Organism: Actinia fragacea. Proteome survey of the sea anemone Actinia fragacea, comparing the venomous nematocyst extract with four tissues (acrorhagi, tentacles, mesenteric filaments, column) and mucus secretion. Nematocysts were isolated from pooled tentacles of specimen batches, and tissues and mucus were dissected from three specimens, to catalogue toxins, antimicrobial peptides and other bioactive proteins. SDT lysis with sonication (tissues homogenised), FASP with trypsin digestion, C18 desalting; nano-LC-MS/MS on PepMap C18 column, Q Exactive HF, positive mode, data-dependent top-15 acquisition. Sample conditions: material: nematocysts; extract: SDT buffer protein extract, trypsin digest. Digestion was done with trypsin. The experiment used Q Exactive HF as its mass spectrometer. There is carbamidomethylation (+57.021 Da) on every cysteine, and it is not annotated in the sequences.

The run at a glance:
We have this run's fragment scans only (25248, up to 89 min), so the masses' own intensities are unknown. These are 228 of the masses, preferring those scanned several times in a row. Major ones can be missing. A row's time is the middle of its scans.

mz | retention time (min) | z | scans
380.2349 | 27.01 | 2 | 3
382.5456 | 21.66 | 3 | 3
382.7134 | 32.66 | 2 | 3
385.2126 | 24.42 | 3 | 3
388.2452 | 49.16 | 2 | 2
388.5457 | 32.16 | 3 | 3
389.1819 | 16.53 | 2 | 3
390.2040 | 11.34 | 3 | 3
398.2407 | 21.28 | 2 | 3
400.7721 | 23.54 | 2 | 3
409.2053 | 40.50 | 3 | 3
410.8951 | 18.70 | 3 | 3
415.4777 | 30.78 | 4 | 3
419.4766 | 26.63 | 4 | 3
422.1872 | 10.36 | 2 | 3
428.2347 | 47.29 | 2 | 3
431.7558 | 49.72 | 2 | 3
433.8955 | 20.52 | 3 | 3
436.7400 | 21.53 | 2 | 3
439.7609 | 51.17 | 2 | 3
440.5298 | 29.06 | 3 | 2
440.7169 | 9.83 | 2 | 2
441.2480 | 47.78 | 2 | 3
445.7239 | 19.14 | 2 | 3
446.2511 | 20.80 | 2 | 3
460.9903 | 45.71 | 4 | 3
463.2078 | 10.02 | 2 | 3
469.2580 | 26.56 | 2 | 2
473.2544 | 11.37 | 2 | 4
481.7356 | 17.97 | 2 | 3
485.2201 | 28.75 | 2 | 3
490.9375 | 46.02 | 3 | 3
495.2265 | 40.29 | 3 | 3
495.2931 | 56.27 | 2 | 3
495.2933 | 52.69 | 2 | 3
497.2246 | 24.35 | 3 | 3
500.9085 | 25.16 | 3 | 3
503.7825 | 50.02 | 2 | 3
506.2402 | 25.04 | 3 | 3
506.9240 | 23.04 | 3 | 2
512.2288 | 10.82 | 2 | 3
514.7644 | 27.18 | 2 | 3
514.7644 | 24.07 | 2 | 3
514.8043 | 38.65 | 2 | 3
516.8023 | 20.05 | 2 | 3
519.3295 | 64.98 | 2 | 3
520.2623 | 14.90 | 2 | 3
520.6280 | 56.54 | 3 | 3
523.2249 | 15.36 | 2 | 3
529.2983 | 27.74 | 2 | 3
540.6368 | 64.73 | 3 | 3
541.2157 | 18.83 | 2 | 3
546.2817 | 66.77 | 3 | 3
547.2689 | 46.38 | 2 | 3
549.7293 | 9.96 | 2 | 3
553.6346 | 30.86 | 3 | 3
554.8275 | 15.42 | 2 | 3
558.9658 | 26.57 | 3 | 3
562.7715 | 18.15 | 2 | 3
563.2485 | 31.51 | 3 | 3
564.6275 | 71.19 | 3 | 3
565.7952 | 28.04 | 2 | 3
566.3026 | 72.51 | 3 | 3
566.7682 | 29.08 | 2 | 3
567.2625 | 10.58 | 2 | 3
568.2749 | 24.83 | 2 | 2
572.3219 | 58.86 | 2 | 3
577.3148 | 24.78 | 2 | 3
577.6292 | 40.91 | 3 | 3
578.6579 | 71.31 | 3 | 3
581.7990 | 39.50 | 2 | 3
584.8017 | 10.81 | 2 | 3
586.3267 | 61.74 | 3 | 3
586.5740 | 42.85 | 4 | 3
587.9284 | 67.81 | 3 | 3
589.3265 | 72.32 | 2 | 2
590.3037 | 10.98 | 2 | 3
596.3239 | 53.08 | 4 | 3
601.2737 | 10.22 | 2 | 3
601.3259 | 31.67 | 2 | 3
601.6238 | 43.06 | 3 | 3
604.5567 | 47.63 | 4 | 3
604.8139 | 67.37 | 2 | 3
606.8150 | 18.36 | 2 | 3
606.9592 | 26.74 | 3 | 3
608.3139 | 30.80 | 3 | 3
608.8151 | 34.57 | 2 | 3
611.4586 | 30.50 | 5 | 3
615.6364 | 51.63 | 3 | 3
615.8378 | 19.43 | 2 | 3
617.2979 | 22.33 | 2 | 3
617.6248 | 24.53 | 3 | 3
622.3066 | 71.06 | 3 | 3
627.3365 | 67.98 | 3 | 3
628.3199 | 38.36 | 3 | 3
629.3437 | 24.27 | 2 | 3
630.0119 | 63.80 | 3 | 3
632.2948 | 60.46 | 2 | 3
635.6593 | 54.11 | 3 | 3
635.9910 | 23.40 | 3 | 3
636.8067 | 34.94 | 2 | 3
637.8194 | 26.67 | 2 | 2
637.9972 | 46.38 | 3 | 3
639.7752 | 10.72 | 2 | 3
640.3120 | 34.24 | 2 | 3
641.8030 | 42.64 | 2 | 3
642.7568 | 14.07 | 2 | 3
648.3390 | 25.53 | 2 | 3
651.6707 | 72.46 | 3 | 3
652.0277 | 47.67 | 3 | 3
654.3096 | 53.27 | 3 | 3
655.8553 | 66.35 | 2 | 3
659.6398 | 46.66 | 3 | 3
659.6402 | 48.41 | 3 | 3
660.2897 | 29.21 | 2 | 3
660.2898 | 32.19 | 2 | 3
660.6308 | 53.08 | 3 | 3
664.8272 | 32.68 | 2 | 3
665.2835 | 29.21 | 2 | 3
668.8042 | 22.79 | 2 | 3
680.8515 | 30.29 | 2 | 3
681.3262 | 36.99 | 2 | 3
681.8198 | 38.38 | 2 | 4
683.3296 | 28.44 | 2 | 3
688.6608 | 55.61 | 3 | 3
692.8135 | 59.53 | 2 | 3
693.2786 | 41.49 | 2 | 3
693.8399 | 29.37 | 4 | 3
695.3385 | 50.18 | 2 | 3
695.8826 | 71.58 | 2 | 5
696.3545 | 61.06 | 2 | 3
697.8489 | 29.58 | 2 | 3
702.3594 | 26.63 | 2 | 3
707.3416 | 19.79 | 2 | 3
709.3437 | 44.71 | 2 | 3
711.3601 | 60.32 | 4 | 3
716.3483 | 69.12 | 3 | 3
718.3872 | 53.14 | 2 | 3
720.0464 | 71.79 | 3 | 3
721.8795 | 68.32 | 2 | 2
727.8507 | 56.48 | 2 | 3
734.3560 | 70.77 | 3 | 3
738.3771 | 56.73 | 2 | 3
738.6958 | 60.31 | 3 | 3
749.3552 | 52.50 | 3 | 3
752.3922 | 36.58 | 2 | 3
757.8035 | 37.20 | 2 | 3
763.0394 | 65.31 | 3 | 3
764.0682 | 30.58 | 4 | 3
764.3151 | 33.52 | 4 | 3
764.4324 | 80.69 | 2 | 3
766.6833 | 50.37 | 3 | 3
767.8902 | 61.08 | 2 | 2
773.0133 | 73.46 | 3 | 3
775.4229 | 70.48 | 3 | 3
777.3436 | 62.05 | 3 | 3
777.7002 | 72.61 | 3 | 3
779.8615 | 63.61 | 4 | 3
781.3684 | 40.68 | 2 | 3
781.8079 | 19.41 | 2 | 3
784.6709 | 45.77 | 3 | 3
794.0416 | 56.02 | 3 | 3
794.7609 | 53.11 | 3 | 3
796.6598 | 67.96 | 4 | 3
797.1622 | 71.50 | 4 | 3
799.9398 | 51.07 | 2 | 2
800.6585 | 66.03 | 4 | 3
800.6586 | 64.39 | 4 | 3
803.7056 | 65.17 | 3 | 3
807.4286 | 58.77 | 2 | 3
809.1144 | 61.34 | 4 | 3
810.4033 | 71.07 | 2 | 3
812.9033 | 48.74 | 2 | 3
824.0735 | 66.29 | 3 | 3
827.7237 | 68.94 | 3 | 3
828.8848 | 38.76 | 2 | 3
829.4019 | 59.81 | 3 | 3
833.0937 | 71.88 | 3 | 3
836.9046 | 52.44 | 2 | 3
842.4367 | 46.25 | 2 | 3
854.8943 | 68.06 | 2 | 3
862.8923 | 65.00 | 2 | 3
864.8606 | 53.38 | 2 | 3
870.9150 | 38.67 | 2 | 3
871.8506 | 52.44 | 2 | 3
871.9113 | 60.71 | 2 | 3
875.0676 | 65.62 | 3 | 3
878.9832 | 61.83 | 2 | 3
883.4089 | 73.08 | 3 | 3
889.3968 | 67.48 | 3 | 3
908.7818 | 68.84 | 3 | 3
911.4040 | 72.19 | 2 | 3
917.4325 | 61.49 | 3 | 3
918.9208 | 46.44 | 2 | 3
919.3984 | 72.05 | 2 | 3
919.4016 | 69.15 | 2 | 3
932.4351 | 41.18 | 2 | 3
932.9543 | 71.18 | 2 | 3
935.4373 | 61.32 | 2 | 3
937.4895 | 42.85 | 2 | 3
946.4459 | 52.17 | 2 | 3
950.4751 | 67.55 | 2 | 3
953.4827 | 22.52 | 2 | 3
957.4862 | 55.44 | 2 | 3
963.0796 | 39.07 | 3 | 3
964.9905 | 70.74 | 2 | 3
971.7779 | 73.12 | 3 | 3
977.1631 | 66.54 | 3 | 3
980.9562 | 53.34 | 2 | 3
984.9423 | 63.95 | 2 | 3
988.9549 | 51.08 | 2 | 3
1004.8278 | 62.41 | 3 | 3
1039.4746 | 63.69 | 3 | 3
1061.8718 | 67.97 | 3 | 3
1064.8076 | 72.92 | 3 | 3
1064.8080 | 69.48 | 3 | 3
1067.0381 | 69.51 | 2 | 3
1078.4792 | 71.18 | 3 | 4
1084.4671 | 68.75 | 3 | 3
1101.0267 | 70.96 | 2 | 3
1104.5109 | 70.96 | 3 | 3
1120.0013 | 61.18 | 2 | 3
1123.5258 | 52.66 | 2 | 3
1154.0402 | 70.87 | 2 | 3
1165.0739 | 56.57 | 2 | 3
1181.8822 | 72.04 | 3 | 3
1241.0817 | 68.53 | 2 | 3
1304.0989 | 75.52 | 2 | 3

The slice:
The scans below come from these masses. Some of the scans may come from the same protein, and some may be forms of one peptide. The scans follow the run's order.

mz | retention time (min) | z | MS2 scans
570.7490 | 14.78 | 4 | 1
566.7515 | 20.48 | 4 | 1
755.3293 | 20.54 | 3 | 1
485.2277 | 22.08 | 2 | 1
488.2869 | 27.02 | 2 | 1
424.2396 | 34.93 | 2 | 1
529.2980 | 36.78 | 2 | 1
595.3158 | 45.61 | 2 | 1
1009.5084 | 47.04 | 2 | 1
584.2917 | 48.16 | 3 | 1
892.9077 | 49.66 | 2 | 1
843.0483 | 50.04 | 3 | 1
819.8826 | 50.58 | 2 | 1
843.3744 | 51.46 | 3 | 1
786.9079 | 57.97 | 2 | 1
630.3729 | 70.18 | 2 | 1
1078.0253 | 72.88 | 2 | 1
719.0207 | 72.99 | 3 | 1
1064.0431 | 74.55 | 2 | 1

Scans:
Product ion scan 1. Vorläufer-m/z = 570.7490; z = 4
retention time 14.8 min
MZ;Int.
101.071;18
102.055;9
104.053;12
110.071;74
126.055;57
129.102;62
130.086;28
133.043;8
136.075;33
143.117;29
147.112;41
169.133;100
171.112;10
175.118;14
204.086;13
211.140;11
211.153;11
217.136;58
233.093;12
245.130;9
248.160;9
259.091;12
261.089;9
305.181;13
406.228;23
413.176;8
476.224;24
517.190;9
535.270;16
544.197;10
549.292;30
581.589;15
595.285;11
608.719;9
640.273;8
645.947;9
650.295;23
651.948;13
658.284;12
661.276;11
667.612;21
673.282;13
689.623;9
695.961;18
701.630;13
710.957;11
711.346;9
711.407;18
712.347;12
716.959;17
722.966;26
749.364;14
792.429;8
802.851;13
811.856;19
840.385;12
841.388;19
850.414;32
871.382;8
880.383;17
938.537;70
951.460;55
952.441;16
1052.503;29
Peak assignments: 147.112 -> y1 +K, 248.160 -> y2 +T, 305.181 -> y3 +G, 406.228 -> y4 +T, 535.270 -> y5 +E, 650.295 -> y6 +D, 749.364 -> y7 +V, 850.414 -> y8 +T, 951.460 -> y9 +T, 1052.503 -> y10 +T, 595.285 -> y11 2+ +H, 811.856 -> y16 2+, 880.383 -> y17 2+ +H, 722.966 -> y20 3+ +MEM(+15.99), 245.130 -> b2 +LM, 129.102 -> y1-H2O, 130.086 -> y1-NH3, 802.851 -> y16-H2O 2+, 871.382 -> y17-H2O 2+, 217.136 -> a2, 413.176 -> int. SSHT, 102.055 -> Imm-E, 104.053 -> Imm-M, 110.071 -> Imm-H
Best hit: LMEM(+15.99)HGDSSSHTTTVDETGTK (probable)

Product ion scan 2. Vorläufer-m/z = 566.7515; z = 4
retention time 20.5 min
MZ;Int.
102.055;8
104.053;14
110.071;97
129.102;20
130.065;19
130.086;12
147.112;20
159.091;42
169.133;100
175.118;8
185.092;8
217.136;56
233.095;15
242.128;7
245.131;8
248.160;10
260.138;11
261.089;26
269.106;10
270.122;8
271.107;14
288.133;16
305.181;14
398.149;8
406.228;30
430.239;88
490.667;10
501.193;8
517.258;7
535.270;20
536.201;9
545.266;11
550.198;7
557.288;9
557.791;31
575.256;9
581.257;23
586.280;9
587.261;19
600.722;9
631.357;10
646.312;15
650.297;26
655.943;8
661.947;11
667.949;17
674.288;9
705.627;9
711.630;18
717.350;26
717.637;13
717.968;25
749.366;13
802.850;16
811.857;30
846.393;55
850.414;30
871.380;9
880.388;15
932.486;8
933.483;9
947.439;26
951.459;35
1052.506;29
Relative to scan 1, this peptide measures about 15.99 Da lighter. Shared peaks include that scan's y5, y6, y7, y8, y9, y10, y16 2+ and y17 2+. Moved by the same mass, divided by the ion's charge: that scan's y20 3+ to 717.637.
Peak assignments: 147.112 -> y1 +K, 248.160 -> y2 +T, 305.181 -> y3 +G, 406.228 -> y4 +T, 535.270 -> y5 +E, 650.297 -> y6 +D, 749.366 -> y7 +V, 850.414 -> y8 +T, 951.459 -> y9 +T, 1052.506 -> y10 +T, 811.857 -> y16 2+, 880.388 -> y17 2+ +H, 587.261 -> y17 3+, 717.637 -> y20 3+ +MEM, 245.131 -> b2 +LM, 129.102 -> y1-H2O, 130.086 -> y1-NH3, 517.258 -> y5-H2O, 586.280 -> y11-H2O 2+, 802.850 -> y16-H2O 2+, 871.380 -> y17-H2O 2+, 217.136 -> a2, 233.095 -> int. ME-CO, 261.089 -> int. ME, 269.106 -> int. MH, 398.149 -> int. EMH, 102.055 -> Imm-E, 104.053 -> Imm-M, 110.071 -> Imm-H, 717.968 -> y20 3+ isotope
Best hit: LMEMHGDSSSHTTTVDETGTK (confident)
Probable co-eluting peptide: WTEATDPSAR (2+), giving 175.118 -> y1, 288.133 -> b2, 430.239 -> y4, 545.266 -> y5, 646.312 -> y6, 717.350 -> y7, 846.393 -> y8, 947.439 -> y9

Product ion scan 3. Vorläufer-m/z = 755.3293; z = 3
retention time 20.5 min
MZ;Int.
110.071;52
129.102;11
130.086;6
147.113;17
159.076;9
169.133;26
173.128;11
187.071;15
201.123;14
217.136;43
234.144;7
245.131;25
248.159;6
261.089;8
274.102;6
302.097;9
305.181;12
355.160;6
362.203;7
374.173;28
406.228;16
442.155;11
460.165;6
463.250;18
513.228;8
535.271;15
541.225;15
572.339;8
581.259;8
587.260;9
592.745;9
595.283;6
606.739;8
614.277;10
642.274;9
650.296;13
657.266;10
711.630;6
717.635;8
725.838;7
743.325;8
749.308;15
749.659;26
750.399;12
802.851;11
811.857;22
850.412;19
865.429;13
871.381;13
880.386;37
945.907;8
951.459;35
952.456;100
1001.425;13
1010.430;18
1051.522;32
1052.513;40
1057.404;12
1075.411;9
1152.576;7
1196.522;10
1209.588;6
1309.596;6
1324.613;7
The same neutral mass as scan 2, at another charge and at about the same time. Shared peaks include scan 2's y5, y6, y8, y9, y10, y16 2+, y17 2+ and y20 3+.
Peak assignments: 147.113 -> y1 +K, 248.159 -> y2 +T, 305.181 -> y3 +G, 406.228 -> y4 +T, 535.271 -> y5 +E, 650.296 -> y6 +D, 850.412 -> y8 +TV, 951.459 -> y9 +T, 1052.513 -> y10 +T, 595.283 -> y11 2+ +H, 725.838 -> y14 2+ +SSS, 811.857 -> y16 2+ +GD, 880.386 -> y17 2+ +H, 945.907 -> y18 2+ +M, 1010.430 -> y19 2+ +E, 717.635 -> y20 3+ +M, 245.131 -> b2 +LM, 374.173 -> b3 +E, 642.274 -> b5 +MH, 1075.411 -> b10, 606.739 -> b11 2+ +H, 657.266 -> b12 2+ +T, 129.102 -> y1-H2O, 130.086 -> y1-NH3, 802.851 -> y16-H2O 2+, 871.381 -> y17-H2O 2+, 1001.425 -> y19-H2O 2+, 1057.404 -> b10-H2O, 749.308 -> b14-H2O 2+, 217.136 -> a2, 614.277 -> a5, 749.659 -> p-NH3 3+, 159.076 -> int. TG, 173.128 -> int. TV-CO, 201.123 -> int. TV, 261.089 -> int. ME, 110.071 -> Imm-H
Best hit: LMEMHGDSSSHTTTVDETGTK (confident)

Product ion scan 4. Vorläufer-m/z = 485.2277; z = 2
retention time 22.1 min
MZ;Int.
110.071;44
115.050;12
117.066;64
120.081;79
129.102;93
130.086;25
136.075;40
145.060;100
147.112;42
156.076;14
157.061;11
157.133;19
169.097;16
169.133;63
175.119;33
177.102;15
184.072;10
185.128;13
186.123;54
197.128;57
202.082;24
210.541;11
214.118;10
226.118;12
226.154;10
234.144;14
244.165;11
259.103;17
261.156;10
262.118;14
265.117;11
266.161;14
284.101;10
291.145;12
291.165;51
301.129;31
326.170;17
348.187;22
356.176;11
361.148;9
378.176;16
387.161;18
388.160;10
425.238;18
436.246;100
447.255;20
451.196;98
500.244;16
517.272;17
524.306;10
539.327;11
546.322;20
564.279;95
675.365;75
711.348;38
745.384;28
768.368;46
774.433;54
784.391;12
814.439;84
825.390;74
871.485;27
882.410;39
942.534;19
Peak assignments: 147.112 -> y1 +K, 234.144 -> y2 +S, 291.165 -> y3 +G, 451.196 -> y4 +C, 564.279 -> y5 +L, 711.348 -> y6 +F, 356.176 -> y6 2+, 768.368 -> y7 +G, 825.390 -> y8 +G, 882.410 -> y9 +G, 145.060 -> b2 +SG, 202.082 -> b3 +G, 259.103 -> b4 +G, 129.102 -> y1-H2O, 130.086 -> y1-NH3, 184.072 -> b3-H2O, 388.160 -> b5-H2O, 117.066 -> a2, 115.050 -> int. GG, 262.118 -> int. GGF, 120.081 -> Imm-F
Best hit: SGGGFLCGSK (confident)

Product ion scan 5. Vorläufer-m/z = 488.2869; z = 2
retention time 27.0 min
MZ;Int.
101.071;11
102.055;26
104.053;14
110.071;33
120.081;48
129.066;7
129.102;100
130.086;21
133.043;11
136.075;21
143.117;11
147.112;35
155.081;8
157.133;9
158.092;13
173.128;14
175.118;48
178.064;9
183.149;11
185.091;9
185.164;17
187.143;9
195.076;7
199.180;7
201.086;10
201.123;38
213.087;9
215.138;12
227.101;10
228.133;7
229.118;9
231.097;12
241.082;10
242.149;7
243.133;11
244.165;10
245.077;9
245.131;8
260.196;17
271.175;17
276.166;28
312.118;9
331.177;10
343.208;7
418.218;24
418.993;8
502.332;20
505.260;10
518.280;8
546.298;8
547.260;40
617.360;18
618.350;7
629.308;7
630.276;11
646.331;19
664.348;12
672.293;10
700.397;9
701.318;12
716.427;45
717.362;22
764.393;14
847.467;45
Peak assignments: 175.118 -> y1 +R, 276.166 -> y2 +T, 502.332 -> y4 +II, 617.360 -> y5 +D, 716.427 -> y6 +V, 847.467 -> y7 +M, 700.397 -> b6, 158.092 -> y1-NH3, 104.053 -> Imm-M
Best hit: KMVDIITR (confident)

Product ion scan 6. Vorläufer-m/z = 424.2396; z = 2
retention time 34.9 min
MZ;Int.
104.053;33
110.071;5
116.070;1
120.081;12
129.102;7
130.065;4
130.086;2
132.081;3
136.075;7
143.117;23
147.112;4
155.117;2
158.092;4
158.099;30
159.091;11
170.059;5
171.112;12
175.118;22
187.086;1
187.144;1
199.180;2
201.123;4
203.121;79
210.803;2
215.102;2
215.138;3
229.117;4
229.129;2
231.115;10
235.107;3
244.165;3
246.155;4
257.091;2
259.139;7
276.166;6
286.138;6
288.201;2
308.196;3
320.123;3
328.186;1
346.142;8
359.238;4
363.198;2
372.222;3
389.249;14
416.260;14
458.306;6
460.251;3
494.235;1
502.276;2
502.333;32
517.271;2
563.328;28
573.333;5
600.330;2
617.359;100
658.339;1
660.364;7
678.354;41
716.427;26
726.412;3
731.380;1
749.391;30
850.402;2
Relative to scan 5, this peptide measures about 128.09 Da lighter. Shared peaks include scan 5's y1, y2, y4, y5 and y6.
Peak assignments: 175.118 -> y1 +R, 276.166 -> y2 +T, 389.249 -> y3 +I, 502.333 -> y4 +I, 617.359 -> y5 +D, 716.427 -> y6 +V, 231.115 -> b2 +MV, 346.142 -> b3 +D, 158.092 -> y1-NH3, 259.139 -> y2-NH3, 372.222 -> y3-NH3, 600.330 -> y5-NH3, 203.121 -> a2, 187.144 -> int. IT-CO, 201.123 -> int. DI-CO, 215.102 -> int. VD, 215.138 -> int. IT, 229.117 -> int. DI, 328.186 -> int. VDI, 104.053 -> Imm-M
Best hit: MVDIITR (confident)

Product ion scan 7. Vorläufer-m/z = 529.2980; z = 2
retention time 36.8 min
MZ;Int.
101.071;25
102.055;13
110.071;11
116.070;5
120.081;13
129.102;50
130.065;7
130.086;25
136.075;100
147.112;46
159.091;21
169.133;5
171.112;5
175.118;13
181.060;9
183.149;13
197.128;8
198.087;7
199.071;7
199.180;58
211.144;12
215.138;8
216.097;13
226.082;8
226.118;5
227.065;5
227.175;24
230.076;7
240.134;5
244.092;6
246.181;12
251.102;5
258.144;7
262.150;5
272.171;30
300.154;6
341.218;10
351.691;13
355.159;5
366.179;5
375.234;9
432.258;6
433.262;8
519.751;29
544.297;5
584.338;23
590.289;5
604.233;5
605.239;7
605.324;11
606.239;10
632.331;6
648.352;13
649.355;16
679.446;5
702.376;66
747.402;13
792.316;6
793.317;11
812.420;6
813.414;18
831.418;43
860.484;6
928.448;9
Peak assignments: 175.118 -> y1 +R, 262.150 -> y2 +S, 375.234 -> y3 +L, 605.324 -> y5 +TE, 702.376 -> y6 +P, 351.691 -> y6 2+, 831.418 -> y7 +E, 227.175 -> b2 +LI, 813.414 -> y7-H2O, 199.180 -> a2, 102.055 -> Imm-E
Best hit: LIEPTELSR (confident)

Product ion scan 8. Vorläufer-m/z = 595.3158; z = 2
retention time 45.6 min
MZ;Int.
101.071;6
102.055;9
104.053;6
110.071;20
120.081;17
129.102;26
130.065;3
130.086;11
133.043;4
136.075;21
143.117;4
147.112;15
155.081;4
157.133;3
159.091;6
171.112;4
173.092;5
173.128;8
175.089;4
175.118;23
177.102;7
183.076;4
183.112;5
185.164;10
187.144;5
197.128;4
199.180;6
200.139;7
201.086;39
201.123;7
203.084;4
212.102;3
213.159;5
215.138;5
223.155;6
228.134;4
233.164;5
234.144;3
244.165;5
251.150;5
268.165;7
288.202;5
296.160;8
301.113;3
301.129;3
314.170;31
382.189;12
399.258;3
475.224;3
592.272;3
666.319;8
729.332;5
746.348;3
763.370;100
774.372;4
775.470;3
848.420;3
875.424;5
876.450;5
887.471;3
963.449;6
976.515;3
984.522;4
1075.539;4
Peak assignments: 175.118 -> y1 +R, 666.319 -> y6, 763.370 -> y7 +P, 382.189 -> y7 2+, 876.450 -> y8 +I, 201.086 -> b2 +EA, 314.170 -> b3 +L, 592.272 -> y5-NH3, 746.348 -> y7-NH3, 183.076 -> b2-H2O, 296.160 -> b3-H2O, 102.055 -> a1, 173.092 -> a2, 155.081 -> int. PG, 212.102 -> int. PGG, 268.165 -> int. IPG, 136.075 -> Imm-Y
Best hit: EALIPGGVYDR (confident)

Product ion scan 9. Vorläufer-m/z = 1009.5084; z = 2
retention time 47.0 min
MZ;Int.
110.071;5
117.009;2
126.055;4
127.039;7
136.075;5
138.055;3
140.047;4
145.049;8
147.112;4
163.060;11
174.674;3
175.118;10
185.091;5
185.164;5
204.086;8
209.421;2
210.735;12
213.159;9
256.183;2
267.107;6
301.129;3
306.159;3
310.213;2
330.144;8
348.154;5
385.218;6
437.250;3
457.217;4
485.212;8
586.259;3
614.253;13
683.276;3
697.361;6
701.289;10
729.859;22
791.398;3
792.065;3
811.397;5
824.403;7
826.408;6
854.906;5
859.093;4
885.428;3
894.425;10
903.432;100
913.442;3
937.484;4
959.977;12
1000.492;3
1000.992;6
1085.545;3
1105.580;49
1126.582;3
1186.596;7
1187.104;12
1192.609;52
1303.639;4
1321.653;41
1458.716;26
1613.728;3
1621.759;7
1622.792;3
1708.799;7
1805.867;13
Peak assignments: 175.118 -> y1 +R, 437.250 -> y3 +YV, 824.403 -> y6 +CQV, 937.484 -> y7 +L, 1105.580 -> y9 +PA, 1192.609 -> y10 +S, 1321.653 -> y11 +E, 1458.716 -> y12 +H, 729.859 -> y12 2+, 1621.759 -> y13 +Y, 811.397 -> y13 2+, 1708.799 -> y14 +S, 854.906 -> y14 2+, 1805.867 -> y15 +P, 903.432 -> y15 2+, 959.977 -> y16 2+ +L, 213.159 -> b2 +VL, 310.213 -> b3 +P, 697.361 -> b6 +SYH, 826.408 -> b7 +E, 913.442 -> b8 +S, 457.217 -> b8 2+, 791.398 -> b14 2+, 1303.639 -> y11-H2O, 894.425 -> y15-H2O 2+, 185.164 -> a2, 1000.492 -> p-H2O 2+, 1000.992 -> p-NH3 2+, 185.091 -> int. PS, 267.107 -> int. HE, 301.129 -> int. YH, 330.144 -> int. PSY-H2O, 348.154 -> int. PSY, 485.212 -> int. PSYH, 614.253 -> int. PSYHE, 701.289 -> int. PSYHES, 110.071 -> Imm-H, 136.075 -> Imm-Y
Best hit: VLPSYHESPALCQVYVR (confident)

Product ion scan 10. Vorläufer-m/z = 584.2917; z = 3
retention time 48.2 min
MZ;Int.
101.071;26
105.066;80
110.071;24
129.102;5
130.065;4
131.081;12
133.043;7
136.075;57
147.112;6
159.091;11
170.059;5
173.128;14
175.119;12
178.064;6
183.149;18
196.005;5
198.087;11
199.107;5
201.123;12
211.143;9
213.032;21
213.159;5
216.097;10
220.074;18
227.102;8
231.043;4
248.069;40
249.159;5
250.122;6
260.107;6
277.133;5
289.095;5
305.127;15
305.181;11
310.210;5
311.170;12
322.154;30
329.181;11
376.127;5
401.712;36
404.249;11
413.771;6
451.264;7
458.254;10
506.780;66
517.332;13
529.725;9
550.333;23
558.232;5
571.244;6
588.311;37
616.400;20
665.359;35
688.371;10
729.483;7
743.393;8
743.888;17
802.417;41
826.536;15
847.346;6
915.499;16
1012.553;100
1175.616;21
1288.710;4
Peak assignments: 175.119 -> y1 +R, 451.264 -> y3 +YI, 550.333 -> y4 +V, 665.359 -> y5 +D, 802.417 -> y6 +H, 401.712 -> y6 2+, 915.499 -> y7 +L, 458.254 -> y7 2+, 1012.553 -> y8 +P, 506.780 -> y8 2+, 1175.616 -> y9 +Y, 588.311 -> y9 2+, 1288.710 -> y10 +I, 688.371 -> y11 2+ +S, 248.069 -> b2 +SC, 376.127 -> b3 +Q, 743.393 -> y12-H2O 2+, 743.888 -> y12-NH3 2+, 558.232 -> b5-H2O, 220.074 -> a2, 173.128 -> int. SI-CO, 183.149 -> int. PL-CO, 198.087 -> int. QS-H2O, 201.123 -> int. SI, 211.143 -> int. PL, 216.097 -> int. QS, 289.095 -> int. CQ, 311.170 -> int. QSI-H2O, 329.181 -> int. QSI, 101.071 -> Imm-Q, 110.071 -> Imm-H, 133.043 -> Imm-C(cam), 136.075 -> Imm-Y
Best hit: SCQSIYPLHDVYIR (confident)

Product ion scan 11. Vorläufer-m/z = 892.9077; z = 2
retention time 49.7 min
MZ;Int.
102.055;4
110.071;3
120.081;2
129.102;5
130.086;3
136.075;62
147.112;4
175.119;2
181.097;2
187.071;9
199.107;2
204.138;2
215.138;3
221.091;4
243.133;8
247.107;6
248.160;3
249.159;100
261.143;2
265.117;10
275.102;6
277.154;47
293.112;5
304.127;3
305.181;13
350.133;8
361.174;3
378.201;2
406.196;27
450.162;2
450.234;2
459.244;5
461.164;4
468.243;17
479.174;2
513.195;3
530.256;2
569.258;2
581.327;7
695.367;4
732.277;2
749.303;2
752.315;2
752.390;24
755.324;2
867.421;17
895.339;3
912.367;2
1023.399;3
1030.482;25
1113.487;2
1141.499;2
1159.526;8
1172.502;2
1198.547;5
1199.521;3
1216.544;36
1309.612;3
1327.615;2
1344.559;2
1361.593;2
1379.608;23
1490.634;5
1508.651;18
Peak assignments: 147.112 -> y1 +K, 248.160 -> y2 +T, 305.181 -> y3 +G, 468.243 -> y4 +Y, 581.327 -> y5 +L, 695.367 -> y6 +N, 752.390 -> y7 +G, 867.421 -> y8 +D, 1030.482 -> y9 +Y, 1159.526 -> y10 +E, 1216.544 -> y11 +G, 1379.608 -> y12 +Y, 1508.651 -> y13 +E, 277.154 -> b2 +YI, 406.196 -> b3 +E, 569.258 -> b4 +Y, 755.324 -> b6 +GE, 129.102 -> y1-H2O, 130.086 -> y1-NH3, 450.234 -> y4-H2O, 1199.521 -> y11-NH3, 1361.593 -> y12-H2O, 1490.634 -> y13-H2O, 249.159 -> a2, 378.201 -> a3, 187.071 -> int. GE, 215.138 -> int. IE-CO, 221.091 -> int. YG, 243.133 -> int. IE, 265.117 -> int. EY-CO, 275.102 -> int. EY-H2O, 293.112 -> int. EY, 350.133 -> int. EYG, 450.162 -> int. YDGN, 479.174 -> int. EYGE, 513.195 -> int. YGEY, 102.055 -> Imm-E, 136.075 -> Imm-Y
Best hit: YIEYGEYDGNLYGTK (confident)

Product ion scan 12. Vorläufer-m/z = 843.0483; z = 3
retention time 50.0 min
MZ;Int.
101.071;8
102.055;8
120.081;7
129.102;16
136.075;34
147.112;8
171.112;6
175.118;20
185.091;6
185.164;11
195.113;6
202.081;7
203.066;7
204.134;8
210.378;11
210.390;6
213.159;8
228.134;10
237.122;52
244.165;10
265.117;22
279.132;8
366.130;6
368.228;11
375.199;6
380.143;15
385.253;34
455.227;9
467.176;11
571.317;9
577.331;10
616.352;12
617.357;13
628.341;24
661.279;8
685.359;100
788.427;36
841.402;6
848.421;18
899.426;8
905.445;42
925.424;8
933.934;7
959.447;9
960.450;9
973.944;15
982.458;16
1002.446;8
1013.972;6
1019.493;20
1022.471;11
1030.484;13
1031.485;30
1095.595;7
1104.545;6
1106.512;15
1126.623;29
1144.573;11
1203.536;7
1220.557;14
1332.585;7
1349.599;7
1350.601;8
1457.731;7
Peak assignments: 175.118 -> y1 +R, 385.253 -> y3 +PI, 571.317 -> y5 +GE, 628.341 -> y6 +G, 685.359 -> y7 +G, 848.421 -> y8 +Y, 905.445 -> y9 +G, 1019.493 -> y10 +N, 1106.512 -> y11 +S, 1220.557 -> y12 +N, 1349.599 -> y13 +E, 933.934 -> y18 2+, 982.458 -> y19 2+ +P, 265.117 -> b2 +TY, 380.143 -> b3 +D, 467.176 -> b4 +S, 661.279 -> b6 +PP, 368.228 -> y3-NH3, 1203.536 -> y12-NH3, 1332.585 -> y13-NH3, 925.424 -> y18-NH3 2+, 973.944 -> y19-NH3 2+, 1022.471 -> y20-NH3 2+, 237.122 -> a2, 171.112 -> int. GI, 185.091 -> int. SP, 195.113 -> int. PP, 202.081 -> int. NS, 203.066 -> int. DS, 366.130 -> int. YDS, 455.227 -> int. PPPY, 102.055 -> Imm-E, 136.075 -> Imm-Y, 1350.601 -> y13 isotope
Best hit: TYDSPPPYSGIENSNGYGGGEPIR (confident)

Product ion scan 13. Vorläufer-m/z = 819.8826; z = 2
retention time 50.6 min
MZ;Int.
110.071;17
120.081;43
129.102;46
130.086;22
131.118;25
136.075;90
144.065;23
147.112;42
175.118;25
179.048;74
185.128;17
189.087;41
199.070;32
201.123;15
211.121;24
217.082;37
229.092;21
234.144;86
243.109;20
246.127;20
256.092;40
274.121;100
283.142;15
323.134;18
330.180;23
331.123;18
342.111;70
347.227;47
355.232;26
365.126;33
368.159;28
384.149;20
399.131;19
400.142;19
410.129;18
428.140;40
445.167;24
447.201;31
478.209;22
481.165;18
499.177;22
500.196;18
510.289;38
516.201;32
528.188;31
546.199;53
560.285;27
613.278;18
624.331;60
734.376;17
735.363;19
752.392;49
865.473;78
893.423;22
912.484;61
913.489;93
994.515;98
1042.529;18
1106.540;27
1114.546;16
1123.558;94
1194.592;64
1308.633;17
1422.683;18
Peak assignments: 147.112 -> y1 +K, 234.144 -> y2 +S, 347.227 -> y3 +L, 510.289 -> y4 +Y, 624.331 -> y5 +N, 752.392 -> y6 +Q, 865.473 -> y7 +L, 994.515 -> y8 +E, 1123.558 -> y9 +E, 1194.592 -> y10 +A, 1308.633 -> y11 +N, 1422.683 -> y13 +GG, 217.082 -> b2 +DT, 331.123 -> b4 +GG, 445.167 -> b5 +N, 516.201 -> b6 +A, 129.102 -> y1-H2O, 130.086 -> y1-NH3, 734.376 -> y6-H2O, 735.363 -> y6-NH3, 1106.540 -> y9-NH3, 199.070 -> b2-H2O, 256.092 -> b3-H2O, 428.140 -> b5-NH3, 499.177 -> b6-NH3, 189.087 -> a2, 201.123 -> int. LS, 229.092 -> int. GGN, 243.109 -> int. QN, 136.075 -> Imm-Y
Best hit: DTGGNAEELQNYLSK (confident)

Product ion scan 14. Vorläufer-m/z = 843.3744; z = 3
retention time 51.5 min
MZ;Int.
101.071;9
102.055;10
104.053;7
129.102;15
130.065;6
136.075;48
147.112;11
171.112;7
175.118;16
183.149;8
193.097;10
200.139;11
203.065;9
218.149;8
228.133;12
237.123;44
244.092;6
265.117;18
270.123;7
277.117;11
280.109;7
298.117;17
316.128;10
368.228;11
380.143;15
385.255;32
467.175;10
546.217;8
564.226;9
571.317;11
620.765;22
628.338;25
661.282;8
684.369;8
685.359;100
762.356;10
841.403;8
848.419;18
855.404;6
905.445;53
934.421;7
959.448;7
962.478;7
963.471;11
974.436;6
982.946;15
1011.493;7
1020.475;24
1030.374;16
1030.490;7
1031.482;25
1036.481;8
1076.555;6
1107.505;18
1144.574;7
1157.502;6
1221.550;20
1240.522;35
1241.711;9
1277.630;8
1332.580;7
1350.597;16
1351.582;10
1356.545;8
Compared with scan 12, the neutral mass is about 0.98 Da heavier. The peaks in common include scan 12's b6, y1, y3, y5, y6, y7, y8 and y9. Shifted by that mass, divided by the ion's charge: scan 12's y10 to 1020.475, y11 to 1107.505, y12 to 1221.550, y13 to 1350.597, y18 2+ to 934.421.
Peak assignments: 175.118 -> y1 +R, 385.255 -> y3 +PI, 571.317 -> y5 +GE, 628.338 -> y6 +G, 685.359 -> y7 +G, 848.419 -> y8 +Y, 905.445 -> y9 +G, 1020.475 -> y10 +N(+0.98), 1107.505 -> y11 +S, 1221.550 -> y12 +N, 1350.597 -> y13 +E, 934.421 -> y18 2+, 982.946 -> y19 2+ +P, 1031.482 -> y20 2+ +P, 265.117 -> b2 +TY, 380.143 -> b3 +D, 467.175 -> b4 +S, 564.226 -> b5 +P, 661.282 -> b6 +P, 368.228 -> y3-NH3, 1332.580 -> y13-H2O, 974.436 -> y19-NH3 2+, 546.217 -> b5-H2O, 237.123 -> a2, 171.112 -> int. GI, 203.065 -> int. DS, 244.092 -> int. EN, 102.055 -> Imm-E, 136.075 -> Imm-Y
Best hit: TYDSPPPYSGIENSN(+0.98)GYGGGEPIR (confident)

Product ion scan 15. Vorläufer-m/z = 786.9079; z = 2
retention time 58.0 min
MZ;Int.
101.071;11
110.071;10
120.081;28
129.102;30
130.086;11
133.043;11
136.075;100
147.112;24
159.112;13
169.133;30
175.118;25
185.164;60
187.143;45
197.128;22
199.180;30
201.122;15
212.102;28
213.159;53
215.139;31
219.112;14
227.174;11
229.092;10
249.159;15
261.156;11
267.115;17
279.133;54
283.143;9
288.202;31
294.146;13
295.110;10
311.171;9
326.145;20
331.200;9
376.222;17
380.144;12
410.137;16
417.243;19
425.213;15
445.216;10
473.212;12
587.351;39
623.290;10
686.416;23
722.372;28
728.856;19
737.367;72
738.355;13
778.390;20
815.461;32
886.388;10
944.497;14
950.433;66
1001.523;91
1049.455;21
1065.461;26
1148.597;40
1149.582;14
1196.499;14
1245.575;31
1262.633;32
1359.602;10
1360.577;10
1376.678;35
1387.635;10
Peak assignments: 175.118 -> y1 +R, 288.202 -> y2 +L, 417.243 -> y3 +E, 587.351 -> y5 +GI, 686.416 -> y6 +V, 815.461 -> y7 +E, 944.497 -> y8 +E, 1001.523 -> y9 +G, 1148.597 -> y10 +F, 1262.633 -> y11 +N, 1376.678 -> y12 +N, 737.367 -> y13 2+ +P, 197.128 -> b2 +VP, 311.171 -> b3 +N, 425.213 -> b4 +N, 728.856 -> y13-NH3 2+, 294.146 -> b3-NH3, 169.133 -> a2, 778.390 -> p-NH3 2+, 326.145 -> int. PNN, 473.212 -> int. PNNF, 120.081 -> Imm-F
Best hit: VPNNFGEEVGIELR (confident)
Probable co-eluting peptide: VLYMDPDNQWYK (2+), giving 147.112 -> y1, 213.159 -> b2, 376.222 -> b3, 738.355 -> y5, 950.433 -> y7, 1065.461 -> y8, 1196.499 -> y9

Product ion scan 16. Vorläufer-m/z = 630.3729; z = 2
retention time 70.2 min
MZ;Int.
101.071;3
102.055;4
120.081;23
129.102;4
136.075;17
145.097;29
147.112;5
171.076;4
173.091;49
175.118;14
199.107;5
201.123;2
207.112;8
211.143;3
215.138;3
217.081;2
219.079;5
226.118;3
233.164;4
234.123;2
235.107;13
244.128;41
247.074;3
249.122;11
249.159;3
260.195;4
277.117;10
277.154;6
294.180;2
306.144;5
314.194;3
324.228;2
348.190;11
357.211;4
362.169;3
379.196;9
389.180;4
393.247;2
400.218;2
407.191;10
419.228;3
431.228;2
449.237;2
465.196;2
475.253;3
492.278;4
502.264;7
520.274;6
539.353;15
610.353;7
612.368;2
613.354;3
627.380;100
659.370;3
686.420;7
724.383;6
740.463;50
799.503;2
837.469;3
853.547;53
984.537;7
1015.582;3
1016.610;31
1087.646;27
Peak assignments: 175.118 -> y1 +R, 627.380 -> y5, 314.194 -> y5 2+, 740.463 -> y6 +I, 853.547 -> y7 +L, 1016.610 -> y8 +Y, 1087.646 -> y9 +A, 173.091 -> b2 +TA, 244.128 -> b3 +A, 407.191 -> b4 +Y, 520.274 -> b5 +L, 400.218 -> y3-NH3, 610.353 -> y5-NH3, 226.118 -> b3-H2O, 389.180 -> b4-H2O, 502.264 -> b5-H2O, 145.097 -> a2, 379.196 -> a4, 492.278 -> a5, 207.112 -> int. AY-CO, 211.143 -> int. IP, 235.107 -> int. AY, 249.159 -> int. YL-CO, 277.154 -> int. YL, 306.144 -> int. AAY, 324.228 -> int. LIP, 348.190 -> int. AYL, 419.228 -> int. AAYL, 102.055 -> Imm-E, 136.075 -> Imm-Y
Best hit: TAAYLIPLLER (confident)
Probable co-eluting peptide: DMSELFPPVVK (2+), giving 147.112 -> y1, 247.074 -> b2, 539.353 -> y5, 686.420 -> y6, 799.503 -> y7, 1015.582 -> y9

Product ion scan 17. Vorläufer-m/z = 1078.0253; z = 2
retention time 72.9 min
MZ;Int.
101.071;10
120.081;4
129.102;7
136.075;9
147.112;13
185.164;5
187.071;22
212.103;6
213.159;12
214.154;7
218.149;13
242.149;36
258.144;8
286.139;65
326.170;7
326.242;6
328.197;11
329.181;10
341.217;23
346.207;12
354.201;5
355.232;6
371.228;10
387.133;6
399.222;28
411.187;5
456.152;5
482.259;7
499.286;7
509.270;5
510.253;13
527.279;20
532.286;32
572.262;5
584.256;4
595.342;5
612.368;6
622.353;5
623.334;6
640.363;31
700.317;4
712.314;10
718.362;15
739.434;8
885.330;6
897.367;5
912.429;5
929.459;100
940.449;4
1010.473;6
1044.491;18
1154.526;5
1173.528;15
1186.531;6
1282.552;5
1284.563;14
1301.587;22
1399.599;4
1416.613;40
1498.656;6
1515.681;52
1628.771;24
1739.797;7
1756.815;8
Peak assignments: 147.112 -> y1 +K, 218.149 -> y2 +A, 346.207 -> y3 +Q, 532.286 -> y4 +W, 718.362 -> y5 +W, 929.459 -> y7 +PN, 1044.491 -> y8 +D, 1173.528 -> y9 +E, 1301.587 -> y10 +Q, 1416.613 -> y11 +D, 1515.681 -> y12 +V, 1628.771 -> y13 +I, 1756.815 -> y14 +Q, 187.071 -> b2 +GE, 286.139 -> b3 +V, 399.222 -> b4 +L, 527.279 -> b5 +Q, 640.363 -> b6 +I, 739.434 -> b7 +V, 129.102 -> y1-H2O, 328.197 -> y3-H2O, 329.181 -> y3-NH3, 912.429 -> y7-NH3, 1284.563 -> y10-NH3, 1498.656 -> y12-NH3, 1739.797 -> y14-NH3, 509.270 -> b5-H2O, 510.253 -> b5-NH3, 622.353 -> b6-H2O, 623.334 -> b6-NH3, 258.144 -> a3, 371.228 -> a4, 499.286 -> a5, 612.368 -> a6, 185.164 -> int. VL-CO, 212.103 -> int. PN, 213.159 -> int. VL, 214.154 -> int. LQ-CO, 242.149 -> int. LQ, 341.217 -> int. VLQ, 355.232 -> int. LQI, 572.262 -> int. WWQA, 584.256 -> int. PNWW, 712.314 -> int. PNWWQ, 101.071 -> Imm-Q
Best hit: GEVLQIVDQEDPNWWQAK (confident)

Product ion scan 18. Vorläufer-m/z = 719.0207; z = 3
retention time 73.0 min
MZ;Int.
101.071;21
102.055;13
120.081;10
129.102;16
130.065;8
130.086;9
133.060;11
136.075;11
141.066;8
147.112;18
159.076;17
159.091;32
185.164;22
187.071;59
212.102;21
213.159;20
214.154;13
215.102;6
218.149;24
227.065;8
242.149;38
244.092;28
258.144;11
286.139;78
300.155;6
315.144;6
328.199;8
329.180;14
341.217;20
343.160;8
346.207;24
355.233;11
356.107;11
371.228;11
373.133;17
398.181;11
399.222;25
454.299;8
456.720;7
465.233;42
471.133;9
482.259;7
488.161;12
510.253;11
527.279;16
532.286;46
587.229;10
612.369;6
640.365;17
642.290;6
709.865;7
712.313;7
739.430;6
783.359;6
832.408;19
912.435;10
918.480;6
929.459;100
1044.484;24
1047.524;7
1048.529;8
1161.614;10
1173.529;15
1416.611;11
Same neutral mass as scan 17, at another charge and at about the same time. The peaks in common include that scan's y1, y2, y3, y4, y7, y8, y9 and y11.
Peak assignments: 147.112 -> y1 +K, 218.149 -> y2 +A, 346.207 -> y3 +Q, 532.286 -> y4 +W, 832.408 -> y6 +NW, 929.459 -> y7 +P, 465.233 -> y7 2+, 1044.484 -> y8 +D, 1173.529 -> y9 +E, 1416.611 -> y11 +DQ, 187.071 -> b2 +GE, 286.139 -> b3 +V, 399.222 -> b4 +L, 527.279 -> b5 +Q, 640.365 -> b6 +I, 739.430 -> b7 +V, 129.102 -> y1-H2O, 130.086 -> y1-NH3, 328.199 -> y3-H2O, 329.180 -> y3-NH3, 912.435 -> y7-NH3, 456.720 -> y7-NH3 2+, 642.290 -> y10-H2O 2+, 510.253 -> b5-NH3, 159.076 -> a2, 258.144 -> a3, 371.228 -> a4, 612.369 -> a6, 185.164 -> int. VL-CO, 212.102 -> int. PN, 213.159 -> int. VL, 214.154 -> int. LQ-CO, 215.102 -> int. VD, 242.149 -> int. LQ, 244.092 -> int. DQ, 315.144 -> int. WQ, 341.217 -> int. VLQ, 343.160 -> int. VDQ, 355.233 -> int. LQI, 373.133 -> int. DQE, 398.181 -> int. PNW, 454.299 -> int. VLQI, 488.161 -> int. DQED, 712.313 -> int. PNWWQ, 783.359 -> int. PNWWQA, 101.071 -> Imm-Q, 102.055 -> Imm-E, 159.091 -> Imm-W
Best hit: GEVLQIVDQEDPNWWQAK (confident)

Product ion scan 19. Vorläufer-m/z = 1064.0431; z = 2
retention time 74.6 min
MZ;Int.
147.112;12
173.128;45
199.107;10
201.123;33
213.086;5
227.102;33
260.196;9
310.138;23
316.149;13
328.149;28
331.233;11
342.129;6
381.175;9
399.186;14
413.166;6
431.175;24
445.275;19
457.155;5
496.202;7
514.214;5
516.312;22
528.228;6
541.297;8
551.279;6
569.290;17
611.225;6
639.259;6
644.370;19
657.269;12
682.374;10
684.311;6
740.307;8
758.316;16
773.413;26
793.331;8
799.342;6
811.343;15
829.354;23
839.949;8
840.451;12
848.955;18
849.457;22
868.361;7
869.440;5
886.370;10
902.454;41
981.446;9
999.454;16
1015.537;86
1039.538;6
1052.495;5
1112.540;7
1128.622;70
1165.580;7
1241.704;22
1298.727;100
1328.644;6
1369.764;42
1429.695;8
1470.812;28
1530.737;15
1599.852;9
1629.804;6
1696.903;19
Peak assignments: 147.112 -> y1 +K, 260.196 -> y2 +L, 331.233 -> y3 +A, 445.275 -> y4 +N, 516.312 -> y5 +A, 644.370 -> y6 +Q, 773.413 -> y7 +E, 902.454 -> y8 +E, 1015.537 -> y9 +L, 1128.622 -> y10 +I, 1241.704 -> y11 +L, 1298.727 -> y12 +G, 1369.764 -> y13 +A, 1470.812 -> y14 +T, 1599.852 -> y15 +E, 1696.903 -> y16 +P, 848.955 -> y16 2+, 201.123 -> b2 +SL, 316.149 -> b3 +D, 431.175 -> b4 +D, 528.228 -> b5 +P, 657.269 -> b6 +E, 758.316 -> b7 +T, 829.354 -> b8 +A, 886.370 -> b9 +G, 999.454 -> b10 +L, 1112.540 -> b11 +I, 839.949 -> y16-H2O 2+, 413.166 -> b4-H2O, 639.259 -> b6-H2O, 740.307 -> b7-H2O, 811.343 -> b8-H2O, 868.361 -> b9-H2O, 981.446 -> b10-H2O, 173.128 -> a2, 199.107 -> int. PE-CO, 213.086 -> int. DP, 227.102 -> int. PE, 310.138 -> int. PET-H2O, 328.149 -> int. PET, 342.129 -> int. DPE, 399.186 -> int. PETA, 457.155 -> int. DDPE, 569.290 -> int. PETAGL, 840.451 -> y16-H2O 2+ isotope, 849.457 -> y16 2+ isotope
Best hit: SLDDPETAGLILEEQANALK (confident)

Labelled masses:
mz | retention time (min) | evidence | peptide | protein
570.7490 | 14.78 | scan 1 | LMEM(+15.99)HGDSSSHTTTVDETGTK | Small ribosomal subunit protein eS1 (A0A6P8H362)
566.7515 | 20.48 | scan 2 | LMEMHGDSSSHTTTVDETGTK | Small ribosomal subunit protein eS1 (A0A6P8H362)
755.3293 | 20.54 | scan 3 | LMEMHGDSSSHTTTVDETGTK | Small ribosomal subunit protein eS1 (A0A6P8H362)
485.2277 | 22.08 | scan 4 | SGGGFLCGSK | MAGUK p55 subfamily member 6-like isoform X1 (A0A6P8HW41)
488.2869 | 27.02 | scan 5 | KMVDIITR | Small ribosomal subunit protein eS1 (A0A6P8H362)
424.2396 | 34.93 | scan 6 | MVDIITR | Small ribosomal subunit protein eS1 (A0A6P8H362)
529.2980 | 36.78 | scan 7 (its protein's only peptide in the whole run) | LIEPTELSR | Wiskott-Aldrich syndrome protein family member (A0A6P8ISC4) (rests on one peptide)
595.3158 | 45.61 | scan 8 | EALIPGGVYDR | Regulator of nonsense transcripts 1-like (A0A6P8IDS2)
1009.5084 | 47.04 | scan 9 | VLPSYHESPALCQVYVR | MAGUK p55 subfamily member 6-like isoform X1 (A0A6P8HW41)
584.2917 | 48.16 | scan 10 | SCQSIYPLHDVYIR | Small ribosomal subunit protein eS1 (A0A6P8H362)
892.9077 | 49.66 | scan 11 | YIEYGEYDGNLYGTK | MAGUK p55 subfamily member 6-like isoform X1 (A0A6P8HW41)
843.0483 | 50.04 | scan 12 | TYDSPPPYSGIENSNGYGGGEPIR | MAGUK p55 subfamily member 6-like isoform X1 (A0A6P8HW41)
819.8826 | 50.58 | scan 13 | DTGGNAEELQNYLSK | MAGUK p55 subfamily member 6-like isoform X1 (A0A6P8HW41)
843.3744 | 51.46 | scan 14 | TYDSPPPYSGIENSN(+0.98)GYGGGEPIR | MAGUK p55 subfamily member 6-like isoform X1 (A0A6P8HW41)
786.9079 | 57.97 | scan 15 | VPNNFGEEVGIELR | Regulator of nonsense transcripts 1-like (A0A6P8IDS2)
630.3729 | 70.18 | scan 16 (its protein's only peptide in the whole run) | TAAYLIPLLER | RNA helicase (A0A6P8I0E1) (rests on one peptide)
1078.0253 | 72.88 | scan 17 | GEVLQIVDQEDPNWWQAK | MAGUK p55 subfamily member 6-like isoform X1 (A0A6P8HW41)
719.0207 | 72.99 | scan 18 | GEVLQIVDQEDPNWWQAK | MAGUK p55 subfamily member 6-like isoform X1 (A0A6P8HW41)
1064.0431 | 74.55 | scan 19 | SLDDPETAGLILEEQANALK | MAGUK p55 subfamily member 6-like isoform X1 (A0A6P8HW41)

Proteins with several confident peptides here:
- Scans 1, 2, 3, 5, 6 and 10: 4 peptides of Small ribosomal subunit protein eS1 (LOC116287354, A0A6P8H362, Actinia tenebrosa). These scans cover residues 166-173, 199-212 and 227-247 of its 261 residues.
- Scans 4, 9, 11, 12, 13, 14, 17, 18 and 19: 7 peptides of MAGUK p55 subfamily member 6-like isoform X1 (LOC116295784, A0A6P8HW41, Actinia tenebrosa). These scans cover residues 22-41, 118-141, 194-208, 217-233, 258-275, 304-313 and 413-427 of its 549 residues.
- Scans 8 and 15: 2 peptides of Regulator of nonsense transcripts 1-like (LOC116299947, A0A6P8IDS2, Actinia tenebrosa). These scans cover residues 370-383 and 926-936 of its 1116 residues.